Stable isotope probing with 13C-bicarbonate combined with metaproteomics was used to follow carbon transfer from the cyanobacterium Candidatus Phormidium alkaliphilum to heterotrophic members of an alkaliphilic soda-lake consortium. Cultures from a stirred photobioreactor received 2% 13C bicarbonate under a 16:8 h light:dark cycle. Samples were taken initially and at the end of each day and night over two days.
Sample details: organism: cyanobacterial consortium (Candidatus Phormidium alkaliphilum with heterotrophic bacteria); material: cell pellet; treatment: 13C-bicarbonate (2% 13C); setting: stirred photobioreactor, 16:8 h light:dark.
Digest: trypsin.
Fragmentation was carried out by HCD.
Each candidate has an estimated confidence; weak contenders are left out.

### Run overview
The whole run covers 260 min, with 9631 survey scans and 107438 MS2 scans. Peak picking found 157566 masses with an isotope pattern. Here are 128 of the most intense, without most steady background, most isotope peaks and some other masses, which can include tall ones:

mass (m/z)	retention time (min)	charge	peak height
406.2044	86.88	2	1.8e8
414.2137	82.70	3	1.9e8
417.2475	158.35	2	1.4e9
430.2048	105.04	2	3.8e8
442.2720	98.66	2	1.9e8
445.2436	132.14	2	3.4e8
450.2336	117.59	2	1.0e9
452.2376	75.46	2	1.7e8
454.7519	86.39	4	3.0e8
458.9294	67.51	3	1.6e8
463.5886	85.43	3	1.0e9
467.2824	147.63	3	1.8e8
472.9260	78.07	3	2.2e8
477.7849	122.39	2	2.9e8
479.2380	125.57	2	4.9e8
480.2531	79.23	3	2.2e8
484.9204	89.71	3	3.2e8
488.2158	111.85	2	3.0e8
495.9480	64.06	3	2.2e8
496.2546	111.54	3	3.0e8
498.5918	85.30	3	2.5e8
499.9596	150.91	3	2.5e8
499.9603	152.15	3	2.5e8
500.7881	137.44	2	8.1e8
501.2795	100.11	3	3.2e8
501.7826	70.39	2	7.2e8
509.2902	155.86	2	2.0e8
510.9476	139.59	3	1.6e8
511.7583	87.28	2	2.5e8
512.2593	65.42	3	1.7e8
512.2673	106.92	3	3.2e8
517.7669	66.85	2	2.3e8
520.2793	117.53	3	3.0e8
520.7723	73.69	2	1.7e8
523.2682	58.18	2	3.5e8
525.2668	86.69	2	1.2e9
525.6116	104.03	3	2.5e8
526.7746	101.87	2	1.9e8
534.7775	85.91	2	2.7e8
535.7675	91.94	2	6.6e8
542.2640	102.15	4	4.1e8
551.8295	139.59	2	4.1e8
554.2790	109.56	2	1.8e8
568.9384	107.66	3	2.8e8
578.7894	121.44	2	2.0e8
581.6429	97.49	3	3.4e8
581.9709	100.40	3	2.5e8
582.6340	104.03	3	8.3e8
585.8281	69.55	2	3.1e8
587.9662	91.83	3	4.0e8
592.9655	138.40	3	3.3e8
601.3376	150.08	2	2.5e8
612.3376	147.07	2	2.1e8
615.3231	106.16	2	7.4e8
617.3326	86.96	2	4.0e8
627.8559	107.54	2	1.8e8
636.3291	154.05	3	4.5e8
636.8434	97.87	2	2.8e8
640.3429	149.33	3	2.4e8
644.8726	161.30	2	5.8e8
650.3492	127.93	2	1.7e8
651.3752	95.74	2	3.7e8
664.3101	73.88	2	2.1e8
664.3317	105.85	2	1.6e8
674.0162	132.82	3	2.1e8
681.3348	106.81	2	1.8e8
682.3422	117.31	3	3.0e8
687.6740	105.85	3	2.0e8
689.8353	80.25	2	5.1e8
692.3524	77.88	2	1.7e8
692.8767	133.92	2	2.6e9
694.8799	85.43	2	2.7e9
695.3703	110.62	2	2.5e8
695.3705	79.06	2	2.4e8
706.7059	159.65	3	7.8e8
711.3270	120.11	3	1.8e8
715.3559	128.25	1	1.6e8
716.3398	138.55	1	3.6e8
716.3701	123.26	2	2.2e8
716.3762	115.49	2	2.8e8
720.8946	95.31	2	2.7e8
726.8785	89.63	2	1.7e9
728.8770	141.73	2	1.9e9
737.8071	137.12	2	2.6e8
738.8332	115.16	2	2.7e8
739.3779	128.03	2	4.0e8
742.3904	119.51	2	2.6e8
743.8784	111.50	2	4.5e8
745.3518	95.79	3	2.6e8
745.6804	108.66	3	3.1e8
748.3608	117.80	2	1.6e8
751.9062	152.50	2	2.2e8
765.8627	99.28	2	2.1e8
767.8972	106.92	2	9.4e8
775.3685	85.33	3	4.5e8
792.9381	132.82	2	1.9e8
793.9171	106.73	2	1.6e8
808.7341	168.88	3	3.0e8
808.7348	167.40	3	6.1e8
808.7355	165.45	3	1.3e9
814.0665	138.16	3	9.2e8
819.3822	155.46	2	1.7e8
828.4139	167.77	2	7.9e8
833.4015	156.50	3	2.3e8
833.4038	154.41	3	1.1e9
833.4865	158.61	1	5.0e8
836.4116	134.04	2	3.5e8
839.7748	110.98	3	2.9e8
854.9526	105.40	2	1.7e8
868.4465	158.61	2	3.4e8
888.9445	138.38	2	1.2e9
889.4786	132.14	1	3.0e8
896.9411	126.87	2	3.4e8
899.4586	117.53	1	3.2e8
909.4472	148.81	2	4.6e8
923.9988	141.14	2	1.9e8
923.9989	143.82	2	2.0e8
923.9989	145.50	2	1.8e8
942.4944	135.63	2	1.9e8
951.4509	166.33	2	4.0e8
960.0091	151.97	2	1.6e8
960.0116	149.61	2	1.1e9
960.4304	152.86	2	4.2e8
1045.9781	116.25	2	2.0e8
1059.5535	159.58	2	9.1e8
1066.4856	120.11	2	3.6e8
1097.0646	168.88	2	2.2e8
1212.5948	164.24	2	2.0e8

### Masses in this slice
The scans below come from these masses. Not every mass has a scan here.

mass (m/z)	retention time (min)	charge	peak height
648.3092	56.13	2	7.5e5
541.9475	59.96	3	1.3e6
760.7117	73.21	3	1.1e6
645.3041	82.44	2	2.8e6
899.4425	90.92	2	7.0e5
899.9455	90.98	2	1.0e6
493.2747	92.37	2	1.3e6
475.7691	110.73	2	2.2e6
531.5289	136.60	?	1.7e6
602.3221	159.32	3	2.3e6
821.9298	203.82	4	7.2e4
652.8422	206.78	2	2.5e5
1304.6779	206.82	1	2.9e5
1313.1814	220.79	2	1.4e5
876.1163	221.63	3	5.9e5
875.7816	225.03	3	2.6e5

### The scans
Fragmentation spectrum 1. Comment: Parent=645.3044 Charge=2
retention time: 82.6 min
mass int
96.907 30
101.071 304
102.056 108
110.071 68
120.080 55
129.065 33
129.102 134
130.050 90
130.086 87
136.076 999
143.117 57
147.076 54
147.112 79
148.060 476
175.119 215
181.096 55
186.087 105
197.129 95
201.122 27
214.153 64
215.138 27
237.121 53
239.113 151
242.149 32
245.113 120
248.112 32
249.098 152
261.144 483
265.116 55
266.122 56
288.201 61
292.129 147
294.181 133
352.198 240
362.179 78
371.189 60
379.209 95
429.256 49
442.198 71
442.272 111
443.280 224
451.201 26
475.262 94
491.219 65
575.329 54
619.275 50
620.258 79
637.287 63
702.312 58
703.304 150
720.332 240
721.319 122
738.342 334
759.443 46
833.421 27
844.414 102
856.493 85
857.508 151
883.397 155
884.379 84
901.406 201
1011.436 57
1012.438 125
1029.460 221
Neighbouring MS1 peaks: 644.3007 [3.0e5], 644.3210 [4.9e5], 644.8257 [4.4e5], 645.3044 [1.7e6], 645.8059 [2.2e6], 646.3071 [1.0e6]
Assigned peaks:
- 148.06: y1 +E
- 261.14: y2 +I
- 266.12: b2 +QH
- 379.21: b3 +I
- 637.29: b5 +EE
- 738.34: b6 +T
- 901.41: b7 +Y
- 451.20: b7^2
- 1029.46: b8 +Q
- 130.05: y1-H2O
- 371.19: y3-H2O
- 248.11: b2-H2O
- 249.10: b2-NH3
- 362.18: b3-NH3
- 491.22: b4-NH3
- 619.28: b5-H2O
- 620.26: b5-NH3
- 720.33: b6-H2O
- 721.32: b6-NH3
- 883.40: b7-H2O
- 884.38: b7-NH3
- 442.20: b7-H2O^2
- 1011.44: b8-H2O
- 1012.44: b8-NH3
- 101.07: a1
- 214.15: int(QI-CO)
- 237.12: int(TY-CO)
- 242.15: int(QI)
- 265.12: int(TY)
- 292.13: int(YQ)
- 102.06: immonium E
- 110.07: immonium H
- 136.08: immonium Y
Proposed sequence: QHIEETYQIE
P(correct): 0.99

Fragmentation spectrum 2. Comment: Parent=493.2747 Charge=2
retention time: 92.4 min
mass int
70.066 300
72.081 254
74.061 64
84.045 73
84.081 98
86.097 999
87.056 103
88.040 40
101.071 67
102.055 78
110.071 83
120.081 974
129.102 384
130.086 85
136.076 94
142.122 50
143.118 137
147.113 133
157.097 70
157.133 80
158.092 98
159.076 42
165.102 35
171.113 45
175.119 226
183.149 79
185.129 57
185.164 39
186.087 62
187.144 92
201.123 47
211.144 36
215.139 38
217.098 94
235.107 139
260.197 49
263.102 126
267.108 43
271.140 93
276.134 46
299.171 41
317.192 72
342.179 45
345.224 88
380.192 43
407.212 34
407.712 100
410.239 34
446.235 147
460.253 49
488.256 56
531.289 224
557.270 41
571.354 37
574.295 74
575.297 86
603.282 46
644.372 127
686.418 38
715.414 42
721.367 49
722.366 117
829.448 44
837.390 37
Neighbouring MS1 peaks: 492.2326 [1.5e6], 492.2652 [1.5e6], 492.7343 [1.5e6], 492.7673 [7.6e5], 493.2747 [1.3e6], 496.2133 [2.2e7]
Assigned peaks:
- 175.12: y1 +R
- 345.22: y3 +AV
- 460.25: y4 +D
- 531.29: y5 +A
- 644.37: y6 +L
- 715.41: y7 +A
- 829.45: y8 +N
- 157.10: b2 +GV
- 271.14: b3 +N
- 342.18: b4 +A
- 158.09: y1-NH3
- 129.10: a2
- 299.17: int(NAL)
- 72.08: immonium V
- 86.10: immonium L/I
- 87.06: immonium N
- 88.04: immonium D
Proposed sequence: GVNALADAVR
P(correct): 0.99

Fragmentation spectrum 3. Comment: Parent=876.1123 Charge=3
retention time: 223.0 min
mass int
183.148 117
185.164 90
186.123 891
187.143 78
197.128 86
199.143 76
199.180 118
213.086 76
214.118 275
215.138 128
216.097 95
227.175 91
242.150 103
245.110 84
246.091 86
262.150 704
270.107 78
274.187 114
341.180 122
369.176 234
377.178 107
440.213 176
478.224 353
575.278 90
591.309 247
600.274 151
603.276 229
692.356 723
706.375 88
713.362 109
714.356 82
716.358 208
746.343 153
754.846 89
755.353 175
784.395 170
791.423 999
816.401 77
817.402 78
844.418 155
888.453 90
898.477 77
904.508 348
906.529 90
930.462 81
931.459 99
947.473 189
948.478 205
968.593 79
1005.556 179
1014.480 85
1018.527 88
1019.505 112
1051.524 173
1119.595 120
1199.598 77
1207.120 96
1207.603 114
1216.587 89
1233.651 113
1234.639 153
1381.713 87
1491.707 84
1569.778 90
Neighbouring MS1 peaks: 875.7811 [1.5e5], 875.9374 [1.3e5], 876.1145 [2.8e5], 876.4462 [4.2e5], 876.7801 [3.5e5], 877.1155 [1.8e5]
Assigned peaks:
- 262.15: y2 +SR
- 377.18: y3 +D
- 478.22: y4 +T
- 591.31: y5 +I
- 692.36: y6 +T
- 791.42: y7 +V
- 904.51: y8 +I
- 1005.56: y9 +T
- 1119.60: y10 +N
- 1233.65: y11 +N
- 214.12: b2 +NV
- 186.12: a2
- 187.14: int(TI-CO)
- 197.13: int(VP)
- 213.09: int(PN[Deamidated])
- 215.14: int(TI)
- 216.10: int(QS)
- 242.15: int(IQ)
- 270.11: int(PN[Deamidated]G)
- 369.18: int(VPN[Deamidated]G)
- 440.21: int(PN[Deamidated]GVA)
- 603.28: int(PN[Deamidated]GVAY)
Proposed sequence: NVPN[Deamidated]GVAYIQSTFNNTIVTITDSR via the M+1 peak
P(correct): 0.50
Next best: NVPNGVAYIQSTFN[Deamidated]NTIVTITDSR via the M+1 peak 0.35; something unlisted 0.15

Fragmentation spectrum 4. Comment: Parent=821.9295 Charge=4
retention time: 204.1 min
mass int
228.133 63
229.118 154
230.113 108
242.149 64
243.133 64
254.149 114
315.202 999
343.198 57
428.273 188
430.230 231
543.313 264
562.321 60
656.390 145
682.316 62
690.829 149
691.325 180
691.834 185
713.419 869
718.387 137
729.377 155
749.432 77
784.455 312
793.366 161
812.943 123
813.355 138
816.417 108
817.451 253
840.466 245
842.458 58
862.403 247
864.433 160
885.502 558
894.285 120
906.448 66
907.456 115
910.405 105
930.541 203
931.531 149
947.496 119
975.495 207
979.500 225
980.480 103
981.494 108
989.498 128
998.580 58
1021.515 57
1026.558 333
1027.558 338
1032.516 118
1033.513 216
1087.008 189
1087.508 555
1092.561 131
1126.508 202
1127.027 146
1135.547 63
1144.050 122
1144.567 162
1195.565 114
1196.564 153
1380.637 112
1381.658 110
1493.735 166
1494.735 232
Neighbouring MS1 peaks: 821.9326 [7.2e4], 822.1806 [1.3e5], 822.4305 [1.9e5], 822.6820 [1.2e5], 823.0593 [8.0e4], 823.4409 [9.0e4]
Assigned peaks:
- 315.20: y3 +PAK
- 430.23: y4 +D
- 543.31: y5 +I
- 656.39: y6 +I
- 713.42: y7 +G
- 784.46: y8 +A
- 862.40: b7
- 975.50: b8 +I
- 1032.52: b9 +G
- 1195.57: b10 +Y
- 1381.66: b12 +N[Deamidated]A
- 691.33: b12^2
- 1494.74: b13 +I
- 1087.51: b19^2
- 1144.05: b20^2 +L
- 842.46: y16-H2O^2
- 682.32: b12-H2O^2
- 1135.55: b20-NH3^2
- 947.50: a8
- 228.13: int(NI)
- 229.12: int(DL)
- 242.15: int(AGI)
- 1033.51: b9 M+1
- 1196.56: b10 M+1
Proposed sequence: VRESEFNIGYN[Deamidated]AISGKYEDLIVAGIIDPAK via the M+2 peak
P(correct): 0.50
Next best: VRESEFNIGYNAISGKYEDLIVAGIIDPAK via the M+3 peak 0.40
The 1 Da shift has two readings: isotope or deamidation.

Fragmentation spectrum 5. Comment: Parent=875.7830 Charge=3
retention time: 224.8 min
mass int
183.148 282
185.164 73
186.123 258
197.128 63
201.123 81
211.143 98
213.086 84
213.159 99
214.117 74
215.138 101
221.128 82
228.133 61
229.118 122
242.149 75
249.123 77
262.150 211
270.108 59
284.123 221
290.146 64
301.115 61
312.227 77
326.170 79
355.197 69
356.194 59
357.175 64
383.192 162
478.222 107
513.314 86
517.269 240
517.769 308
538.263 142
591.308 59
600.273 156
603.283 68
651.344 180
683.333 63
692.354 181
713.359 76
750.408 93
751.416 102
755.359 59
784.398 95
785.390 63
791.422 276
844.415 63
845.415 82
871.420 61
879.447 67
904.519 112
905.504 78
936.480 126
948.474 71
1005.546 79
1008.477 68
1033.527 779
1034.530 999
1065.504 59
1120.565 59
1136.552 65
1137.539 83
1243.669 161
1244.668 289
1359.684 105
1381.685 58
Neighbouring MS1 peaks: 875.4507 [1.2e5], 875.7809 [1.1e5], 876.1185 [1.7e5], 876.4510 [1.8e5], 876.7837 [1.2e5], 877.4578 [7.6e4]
Assigned peaks:
- 262.15: y2 +SR
- 478.22: y4 +TD
- 591.31: y5 +I
- 692.35: y6 +T
- 791.42: y7 +V
- 904.52: y8 +I
- 1005.55: y9 +T
- 1120.57: y10 +N[Deamidated]
- 1381.69: y12 +FN
- 785.39: y14^2 +ST
- 214.12: b2 +NV
- 186.12: a2
Proposed sequence: NVPNGVAYIQSTFNN[Deamidated]TIVTITDSR
P(correct): 0.40
Next best: NVPNGVAYIQSTFNNTIVTITDSR via the M+1 peak 0.35; NVPNGVAYIQSTFN[Deamidated]NTIVTITDSR 0.10; NVPN[Deamidated]GVAYIQSTFNNTIVTITDSR 0.05
The 1 Da shift has two readings: isotope or deamidation.

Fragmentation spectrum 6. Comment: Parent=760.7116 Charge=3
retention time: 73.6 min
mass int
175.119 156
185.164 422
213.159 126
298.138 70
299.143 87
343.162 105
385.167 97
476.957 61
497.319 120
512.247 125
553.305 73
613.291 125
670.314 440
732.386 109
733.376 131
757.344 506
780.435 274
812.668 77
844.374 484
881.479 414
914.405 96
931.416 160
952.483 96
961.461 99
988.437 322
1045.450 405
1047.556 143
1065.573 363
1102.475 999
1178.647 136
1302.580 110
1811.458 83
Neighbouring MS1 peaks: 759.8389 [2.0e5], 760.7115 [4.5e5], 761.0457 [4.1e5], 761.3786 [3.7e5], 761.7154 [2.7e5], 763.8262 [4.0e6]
Assigned peaks:
- 175.12: y1 +R
- 512.25: y4 +SSY
- 613.29: y5 +T
- 670.31: y6 +G
- 757.34: y7 +S
- 844.37: y8 +S
- 931.42: y9 +S
- 988.44: y10 +G
- 1045.45: y11 +G
- 1102.48: y12 +G
- 1302.58: y14 +SL
- 213.16: b2 +IV
- 497.32: b4 +QR
- 780.44: b7 +PGE
- 881.48: b8 +T
- 1065.57: b10 +PS
- 1178.65: b11 +L
- 961.46: y20-H2O^2
- 1047.56: b10-H2O
- 185.16: a2
Proposed sequence: IVQRPGETPSLGGGSSSGTSSYR
P(correct): 0.99

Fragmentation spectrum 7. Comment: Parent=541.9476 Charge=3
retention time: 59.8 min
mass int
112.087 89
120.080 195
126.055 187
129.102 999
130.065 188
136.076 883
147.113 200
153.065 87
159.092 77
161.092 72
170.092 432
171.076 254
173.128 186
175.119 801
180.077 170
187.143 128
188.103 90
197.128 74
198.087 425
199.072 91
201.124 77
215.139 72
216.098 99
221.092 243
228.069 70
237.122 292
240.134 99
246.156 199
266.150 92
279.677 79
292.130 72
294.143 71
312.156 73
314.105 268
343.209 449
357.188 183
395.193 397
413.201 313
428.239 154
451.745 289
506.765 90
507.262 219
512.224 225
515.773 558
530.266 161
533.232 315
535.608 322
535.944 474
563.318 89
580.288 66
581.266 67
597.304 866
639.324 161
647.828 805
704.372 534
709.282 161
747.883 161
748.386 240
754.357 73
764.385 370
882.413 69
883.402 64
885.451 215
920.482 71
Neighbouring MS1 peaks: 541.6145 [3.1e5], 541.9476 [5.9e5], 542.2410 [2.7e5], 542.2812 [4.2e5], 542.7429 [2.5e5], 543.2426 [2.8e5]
Assigned peaks:
- 175.12: y1 +R
- 279.68: y4^2 +LNR
- 451.75: y7^2 +SQE
- 515.77: y8^2 +Q
- 597.30: y9^2 +Y
- 647.83: y10^2 +T
- 704.37: y11^2 +L
- 747.88: y12^2 +S
- 216.10: b2 +QS
- 428.24: y3-NH3
- 885.45: y7-NH3
- 506.77: y8-H2O^2
- 507.26: y8-NH3^2
- 198.09: b2-H2O
- 199.07: b2-NH3
- 312.16: b3-NH3
- 413.20: b4-NH3
- 188.10: a2
- 535.61: p-H2O^3
- 173.13: int(SL-CO)
- 187.14: int(LT-CO)
- 197.13: int(LT-H2O)
- 201.12: int(SL)
- 215.14: int(LT)
- 292.13: int(YQ)
- 112.09: immonium R-NH3
- 136.08: immonium Y
- 535.94: p-H2O^3 M+1
- 748.39: y12^2 M+1
Proposed sequence: QSLTYQSQELNRR via the M+1 peak
P(correct): 0.99

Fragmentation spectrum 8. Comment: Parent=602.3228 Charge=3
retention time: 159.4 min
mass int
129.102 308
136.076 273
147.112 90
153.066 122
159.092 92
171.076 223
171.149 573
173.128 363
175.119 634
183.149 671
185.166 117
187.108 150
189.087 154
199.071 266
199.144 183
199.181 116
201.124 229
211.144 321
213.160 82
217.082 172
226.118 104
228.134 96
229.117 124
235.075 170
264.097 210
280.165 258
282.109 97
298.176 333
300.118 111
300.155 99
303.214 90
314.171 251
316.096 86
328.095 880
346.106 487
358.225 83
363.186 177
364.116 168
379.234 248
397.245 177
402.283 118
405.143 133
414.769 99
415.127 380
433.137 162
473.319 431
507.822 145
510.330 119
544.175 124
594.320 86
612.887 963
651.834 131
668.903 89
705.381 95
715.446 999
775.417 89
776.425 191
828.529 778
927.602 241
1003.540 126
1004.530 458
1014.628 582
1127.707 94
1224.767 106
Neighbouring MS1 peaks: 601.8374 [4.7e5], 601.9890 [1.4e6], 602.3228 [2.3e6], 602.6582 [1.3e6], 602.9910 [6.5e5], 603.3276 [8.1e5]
Assigned peaks:
- 175.12: y1 +R
- 303.21: y2 +K
- 402.28: y3 +V
- 473.32: y4 +A
- 715.45: y6 +IE
- 358.23: y6^2
- 828.53: y7 +I
- 414.77: y7^2
- 927.60: y8 +V
- 1014.63: y9 +S
- 507.82: y9^2
- 1127.71: y10 +L
- 1224.77: y11 +P
- 612.89: y11^2
- 217.08: b2 +ES
- 364.12: b3 +M[Oxidation]
- 199.07: b2-H2O
- 300.12: b3-CH4SO
- 346.11: b3-H2O
- 433.14: b4-H2O
- 189.09: a2
- 173.13: int(LS-CO)
- 183.15: int(PL-CO)
- 185.17: int(VI-CO)
- 187.11: int(SV)
- 201.12: int(LS)
- 211.14: int(PL)
- 213.16: int(VI)
- 235.08: int(SM[Oxidation])
- 280.17: int(PLS-H2O)
- 298.18: int(PLS)
- 300.16: int(EAV)
- 314.17: int(IEA)
- 397.25: int(PLSV)
- 510.33: int(PLSVI)
Proposed sequence: ESM[Oxidation]SEPLSVIIEAVKR via the M+1 peak
P(correct): 0.99

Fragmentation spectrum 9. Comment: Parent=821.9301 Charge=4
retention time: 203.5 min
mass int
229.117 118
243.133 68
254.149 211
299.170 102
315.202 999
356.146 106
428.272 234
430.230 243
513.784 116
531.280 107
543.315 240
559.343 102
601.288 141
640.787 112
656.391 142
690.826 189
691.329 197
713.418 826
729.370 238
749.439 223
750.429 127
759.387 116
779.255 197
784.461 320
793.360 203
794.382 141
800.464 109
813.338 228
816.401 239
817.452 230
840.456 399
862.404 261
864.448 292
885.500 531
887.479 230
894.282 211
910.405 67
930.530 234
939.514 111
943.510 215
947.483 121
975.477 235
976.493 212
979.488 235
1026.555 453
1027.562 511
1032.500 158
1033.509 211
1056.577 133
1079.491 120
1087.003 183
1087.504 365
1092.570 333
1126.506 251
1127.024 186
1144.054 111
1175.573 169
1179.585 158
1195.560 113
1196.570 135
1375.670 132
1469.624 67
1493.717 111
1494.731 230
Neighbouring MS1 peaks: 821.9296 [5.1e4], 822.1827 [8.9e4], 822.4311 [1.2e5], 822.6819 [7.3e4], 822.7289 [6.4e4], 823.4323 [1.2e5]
Assigned peaks:
- 315.20: y3 +PAK
- 430.23: y4 +D
- 543.32: y5 +I
- 656.39: y6 +I
- 713.42: y7 +G
- 784.46: y8 +A
- 601.29: b5
- 862.40: b7 +FN
- 975.48: b8 +I
- 1032.50: b9 +G
- 1195.56: b10 +Y
- 690.83: b12^2 +NA
- 1493.72: b13 +I
- 1087.00: b19^2
- 947.48: a8
- 299.17: int(NAI)
- 691.33: b12^2 M+1
- 1033.51: b9 M+1
- 1087.50: b19^2 M+1
- 1196.57: b10 M+1
- 1494.73: b13 M+1
Proposed sequence: VRESEFNIGYNAISGKYEDLIVAGIIDPAK via the M+3 peak
P(correct): 0.50
Next best: VRESEFNIGYN[Deamidated]AISGKYEDLIVAGIIDPAK via the M+2 peak 0.40
The 1 Da shift has two readings: isotope or deamidation.

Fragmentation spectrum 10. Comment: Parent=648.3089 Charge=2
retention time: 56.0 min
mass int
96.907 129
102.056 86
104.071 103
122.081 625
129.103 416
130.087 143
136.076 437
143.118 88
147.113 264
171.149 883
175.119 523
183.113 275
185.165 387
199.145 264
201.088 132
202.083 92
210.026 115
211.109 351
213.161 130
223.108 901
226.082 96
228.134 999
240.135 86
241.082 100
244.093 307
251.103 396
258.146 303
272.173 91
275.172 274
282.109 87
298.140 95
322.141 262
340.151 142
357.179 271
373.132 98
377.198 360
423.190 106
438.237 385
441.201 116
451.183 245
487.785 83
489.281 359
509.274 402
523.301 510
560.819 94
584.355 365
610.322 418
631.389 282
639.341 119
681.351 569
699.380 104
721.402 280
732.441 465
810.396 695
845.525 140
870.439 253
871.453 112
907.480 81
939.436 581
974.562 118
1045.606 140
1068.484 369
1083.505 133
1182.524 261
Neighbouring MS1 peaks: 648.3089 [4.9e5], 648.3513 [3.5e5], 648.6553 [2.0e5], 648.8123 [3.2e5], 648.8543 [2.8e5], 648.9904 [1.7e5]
Assigned peaks:
- 147.11: y1 +K
- 275.17: y2 +Q
- 438.24: y3 +Y
- 509.27: y4 +A
- 610.32: y5 +T
- 681.35: y6 +A
- 810.40: y7 +E
- 939.44: y8 +E
- 1068.48: y9 +E
- 1182.52: y10 +N
- 228.13: b2 +IN
- 357.18: b3 +E
- 129.10: y1-H2O
- 130.09: y1-NH3
- 258.15: y2-NH3
- 211.11: b2-NH3
- 340.15: b3-NH3
- 102.06: immonium E
- 136.08: immonium Y
Proposed sequence: INEEEATAYQK
P(correct): 0.99

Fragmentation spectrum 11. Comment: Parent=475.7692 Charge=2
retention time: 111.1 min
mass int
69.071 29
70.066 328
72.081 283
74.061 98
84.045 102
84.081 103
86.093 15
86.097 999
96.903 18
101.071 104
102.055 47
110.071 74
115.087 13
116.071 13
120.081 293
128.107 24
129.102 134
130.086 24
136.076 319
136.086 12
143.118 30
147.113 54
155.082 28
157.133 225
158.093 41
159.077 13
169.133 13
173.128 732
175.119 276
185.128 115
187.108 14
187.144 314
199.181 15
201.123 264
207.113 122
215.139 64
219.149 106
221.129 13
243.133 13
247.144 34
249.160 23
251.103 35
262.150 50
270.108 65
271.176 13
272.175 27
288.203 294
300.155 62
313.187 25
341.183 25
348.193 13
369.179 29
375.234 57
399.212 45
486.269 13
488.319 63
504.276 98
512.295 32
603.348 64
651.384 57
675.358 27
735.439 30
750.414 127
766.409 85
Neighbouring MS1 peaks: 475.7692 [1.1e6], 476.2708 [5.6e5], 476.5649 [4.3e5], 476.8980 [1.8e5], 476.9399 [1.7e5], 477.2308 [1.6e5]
Assigned peaks:
- 175.12: y1 +R
- 262.15: y2 +S
- 375.23: y3 +L
- 488.32: y4 +L
- 651.38: y5 +Y
- 766.41: y6 +D
- 185.13: b2 +LA
- 300.16: b3 +D
- 158.09: y1-NH3
- 157.13: a2
- 86.10: immonium L/I
- 136.08: immonium Y
Proposed sequence: LADYLLSR
P(correct): 0.99

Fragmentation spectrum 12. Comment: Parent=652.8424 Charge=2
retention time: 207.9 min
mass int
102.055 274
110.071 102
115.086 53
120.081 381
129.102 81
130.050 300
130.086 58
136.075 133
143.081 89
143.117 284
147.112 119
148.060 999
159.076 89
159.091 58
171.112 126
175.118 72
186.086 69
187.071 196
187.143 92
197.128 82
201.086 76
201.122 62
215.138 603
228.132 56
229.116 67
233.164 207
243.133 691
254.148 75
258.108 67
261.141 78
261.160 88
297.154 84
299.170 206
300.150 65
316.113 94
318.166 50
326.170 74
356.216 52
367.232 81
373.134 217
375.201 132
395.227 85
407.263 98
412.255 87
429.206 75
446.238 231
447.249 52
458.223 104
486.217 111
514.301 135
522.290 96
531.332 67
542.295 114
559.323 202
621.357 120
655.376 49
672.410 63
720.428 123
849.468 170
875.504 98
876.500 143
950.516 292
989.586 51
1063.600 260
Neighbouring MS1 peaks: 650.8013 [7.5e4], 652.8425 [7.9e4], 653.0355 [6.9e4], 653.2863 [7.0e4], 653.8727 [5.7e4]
Assigned peaks:
- 148.06: y1 +E
- 261.14: y2 +I
- 318.17: y3 +G
- 261.16: b2 +FL
- 375.20: b3 +N
- 446.24: b4 +A
- 559.32: b5 +L
- 672.41: b6 +I
- 130.05: y1-H2O
- 243.13: y2-H2O
- 300.15: y3-H2O
- 429.21: b4-NH3
- 542.30: b5-NH3
- 655.38: b6-NH3
- 233.16: a2
- 258.11: int(AEG)
- 299.17: int(LNA)
- 316.11: int(DAE)
- 373.13: int(DAEG)
- 412.26: int(LNAL)
- 102.06: immonium E
- 120.08: immonium F
Proposed sequence: FLNALIDAEGIE
P(correct): 0.99

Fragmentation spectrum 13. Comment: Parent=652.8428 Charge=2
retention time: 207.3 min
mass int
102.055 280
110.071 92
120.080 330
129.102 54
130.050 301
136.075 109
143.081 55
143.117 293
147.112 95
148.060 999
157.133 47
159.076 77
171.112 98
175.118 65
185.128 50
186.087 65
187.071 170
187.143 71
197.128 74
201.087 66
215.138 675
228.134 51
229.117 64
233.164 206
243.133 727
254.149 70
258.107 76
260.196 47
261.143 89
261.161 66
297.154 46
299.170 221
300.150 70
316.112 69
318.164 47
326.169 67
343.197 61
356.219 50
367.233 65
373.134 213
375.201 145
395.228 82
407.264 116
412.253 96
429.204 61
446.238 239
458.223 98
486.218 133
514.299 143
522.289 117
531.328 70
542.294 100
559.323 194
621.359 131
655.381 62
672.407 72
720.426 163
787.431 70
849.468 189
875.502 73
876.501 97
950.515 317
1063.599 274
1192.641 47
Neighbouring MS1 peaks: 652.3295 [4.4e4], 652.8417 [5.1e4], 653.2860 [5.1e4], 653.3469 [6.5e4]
The same precursor as scan 12. Recurring here: scan 12's b2, b3, b4, b5, b6, y1, y2 and y3.
Assigned peaks:
- 148.06: y1 +E
- 261.14: y2 +I
- 318.16: y3 +G
- 261.16: b2 +FL
- 375.20: b3 +N
- 446.24: b4 +A
- 559.32: b5 +L
- 672.41: b6 +I
- 787.43: b7 +D
- 130.05: y1-H2O
- 243.13: y2-H2O
- 542.29: b5-NH3
- 655.38: b6-NH3
- 233.16: a2
- 531.33: a5
- 258.11: int(AEG)
- 299.17: int(LNA)
- 316.11: int(DAE)
- 373.13: int(DAEG)
- 412.25: int(LNAL)
- 102.06: immonium E
- 120.08: immonium F
Proposed sequence: FLNALIDAEGIE
P(correct): 0.99

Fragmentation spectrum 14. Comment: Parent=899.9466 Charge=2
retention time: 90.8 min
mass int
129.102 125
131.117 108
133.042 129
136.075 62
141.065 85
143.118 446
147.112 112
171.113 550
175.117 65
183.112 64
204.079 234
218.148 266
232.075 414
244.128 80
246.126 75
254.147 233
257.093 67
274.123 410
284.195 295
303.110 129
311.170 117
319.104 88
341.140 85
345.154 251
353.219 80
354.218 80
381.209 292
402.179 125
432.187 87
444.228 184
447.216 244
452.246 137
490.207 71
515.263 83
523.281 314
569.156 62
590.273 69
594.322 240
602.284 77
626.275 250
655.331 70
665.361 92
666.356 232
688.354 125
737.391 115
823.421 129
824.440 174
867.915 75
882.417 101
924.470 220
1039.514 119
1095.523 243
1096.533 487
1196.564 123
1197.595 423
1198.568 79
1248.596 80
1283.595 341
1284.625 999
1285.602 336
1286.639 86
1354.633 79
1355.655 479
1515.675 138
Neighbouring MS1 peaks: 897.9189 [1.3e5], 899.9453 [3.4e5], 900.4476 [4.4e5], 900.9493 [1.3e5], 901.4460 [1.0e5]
Assigned peaks:
- 147.11: y1 +K
- 218.15: y2 +A
- 381.21: y3 +Y
- 452.25: y4 +A
- 523.28: y5 +A
- 594.32: y6 +A
- 665.36: y7 +A
- 823.42: y9 +SA
- 924.47: y10 +T
- 1095.52: y12 +GN
- 1196.56: y13 +T
- 1283.60: y14 +S
- 1354.63: y15 +A
- 171.11: b2 +AV
- 284.20: b3 +I
- 444.23: b4 +C[Carbamidomethyl]
- 515.26: b5 +A
- 602.28: b6 +S
- 129.10: y1-H2O
- 590.27: y13-NH3^2
- 143.12: a2
- 319.10: int(C[Carbamidomethyl]AS)
- 345.15: int(IC[Carbamidomethyl]A)
- 432.19: int(IC[Carbamidomethyl]AS)
- 133.04: immonium C(cam)
- 136.08: immonium Y
- 1096.53: y12 M+1
Proposed sequence: AVIC[Carbamidomethyl]ASTGNTSAAAAAYAK via the M+1 peak
P(correct): 0.99

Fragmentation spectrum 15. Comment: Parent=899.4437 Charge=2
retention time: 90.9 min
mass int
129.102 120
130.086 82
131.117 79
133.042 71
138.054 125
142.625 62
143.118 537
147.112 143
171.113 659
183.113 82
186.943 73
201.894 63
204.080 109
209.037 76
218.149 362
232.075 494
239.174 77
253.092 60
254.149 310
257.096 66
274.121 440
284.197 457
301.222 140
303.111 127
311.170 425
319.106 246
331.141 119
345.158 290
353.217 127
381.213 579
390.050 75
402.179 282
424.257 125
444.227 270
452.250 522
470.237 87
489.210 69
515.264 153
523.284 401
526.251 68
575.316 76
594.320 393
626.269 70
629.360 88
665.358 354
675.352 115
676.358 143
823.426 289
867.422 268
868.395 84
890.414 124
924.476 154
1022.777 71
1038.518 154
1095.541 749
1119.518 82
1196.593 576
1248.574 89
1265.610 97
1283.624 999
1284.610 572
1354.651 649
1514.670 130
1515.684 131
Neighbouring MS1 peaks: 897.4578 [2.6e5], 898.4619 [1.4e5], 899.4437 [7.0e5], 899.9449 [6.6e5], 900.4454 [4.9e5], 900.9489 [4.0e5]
Assigned peaks:
- 147.11: y1 +K
- 218.15: y2 +A
- 381.21: y3 +Y
- 452.25: y4 +A
- 523.28: y5 +A
- 594.32: y6 +A
- 665.36: y7 +A
- 823.43: y9 +SA
- 924.48: y10 +T
- 1038.52: y11 +N
- 1095.54: y12 +G
- 1196.59: y13 +T
- 1283.62: y14 +S
- 1354.65: y15 +A
- 1514.67: y16 +C[Carbamidomethyl]
- 171.11: b2 +AV
- 284.20: b3 +I
- 444.23: b4 +C[Carbamidomethyl]
- 515.26: b5 +A
- 129.10: y1-H2O
- 130.09: y1-NH3
- 1265.61: y14-H2O
- 143.12: a2
- 204.08: int(C[Carbamidomethyl]A-CO)
- 232.08: int(C[Carbamidomethyl]A)
- 274.12: int(IC[Carbamidomethyl])
- 319.11: int(C[Carbamidomethyl]AS)
- 345.16: int(IC[Carbamidomethyl]A)
- 133.04: immonium C(cam)
- 1515.68: y16 M+1
Proposed sequence: AVIC[Carbamidomethyl]ASTGNTSAAAAAYAK
P(correct): 0.99

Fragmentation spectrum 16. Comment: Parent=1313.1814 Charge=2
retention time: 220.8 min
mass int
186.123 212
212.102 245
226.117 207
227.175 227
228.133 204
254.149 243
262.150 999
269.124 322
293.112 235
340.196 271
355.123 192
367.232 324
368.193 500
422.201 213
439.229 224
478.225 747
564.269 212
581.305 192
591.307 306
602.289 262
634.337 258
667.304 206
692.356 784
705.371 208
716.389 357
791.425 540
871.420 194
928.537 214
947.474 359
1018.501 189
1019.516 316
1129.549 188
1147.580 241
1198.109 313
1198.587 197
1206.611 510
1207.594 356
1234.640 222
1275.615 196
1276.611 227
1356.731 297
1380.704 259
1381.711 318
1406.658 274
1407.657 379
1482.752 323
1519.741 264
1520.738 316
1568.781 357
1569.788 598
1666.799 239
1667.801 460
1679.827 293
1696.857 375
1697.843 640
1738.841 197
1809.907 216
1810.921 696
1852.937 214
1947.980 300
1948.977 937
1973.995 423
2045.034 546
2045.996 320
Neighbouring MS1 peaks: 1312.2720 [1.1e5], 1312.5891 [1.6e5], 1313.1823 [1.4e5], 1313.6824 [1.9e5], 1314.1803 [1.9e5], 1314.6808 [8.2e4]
Assigned peaks:
- 262.15: y2 +SR
- 478.23: y4 +TD
- 591.31: y5 +I
- 692.36: y6 +T
- 791.43: y7 +V
- 1234.64: y11
- 1381.71: y12 +F
- 1482.75: y13 +T
- 1569.79: y14 +S
- 1697.84: y15 +Q
- 1810.92: y16 +I
- 1974.00: y17 +Y
- 2045.03: y18 +A
- 1206.61: y22^2
- 581.31: b6
- 1679.83: y15-H2O
- 1198.11: y22-NH3^2
- 564.27: b6-NH3
- 634.34: b7-H2O
- 186.12: a2
- 212.10: int(PN)
- 228.13: int(GVA)
- 269.12: int(PNG)
- 368.19: int(VPNG)
- 439.23: int(PNGVA)
Proposed sequence: NVPNGVAYIQSTFNN[Deamidated]TIVTITDSR
P(correct): 0.50
Next best: NVPNGVAYIQSTFN[Deamidated]NTIVTITDSR 0.35; something unlisted 0.15

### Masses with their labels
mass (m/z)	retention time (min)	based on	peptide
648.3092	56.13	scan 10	INEEEATAYQK
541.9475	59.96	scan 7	QSLTYQSQELNRR via the M+1 peak
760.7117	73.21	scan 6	IVQRPGETPSLGGGSSSGTSSYR
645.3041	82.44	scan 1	QHIEETYQIE
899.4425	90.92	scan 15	AVIC[Carbamidomethyl]ASTGNTSAAAAAYAK
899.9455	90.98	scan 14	AVIC[Carbamidomethyl]ASTGNTSAAAAAYAK via the M+1 peak
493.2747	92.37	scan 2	GVNALADAVR
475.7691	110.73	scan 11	LADYLLSR
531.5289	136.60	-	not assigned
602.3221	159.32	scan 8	ESM[Oxidation]SEPLSVIIEAVKR via the M+1 peak
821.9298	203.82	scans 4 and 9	VRESEFNIGYNAISGKYEDLIVAGIIDPAK via the M+3 peak (uncertain)
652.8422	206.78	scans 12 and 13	FLNALIDAEGIE
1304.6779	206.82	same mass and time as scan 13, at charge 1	FLNALIDAEGIE
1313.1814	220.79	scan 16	NVPNGVAYIQSTFNN[Deamidated]TIVTITDSR (uncertain)
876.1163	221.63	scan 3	NVPN[Deamidated]GVAYIQSTFNNTIVTITDSR via the M+1 peak (uncertain)
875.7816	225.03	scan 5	NVPNGVAYIQSTFNN[Deamidated]TIVTITDSR (uncertain)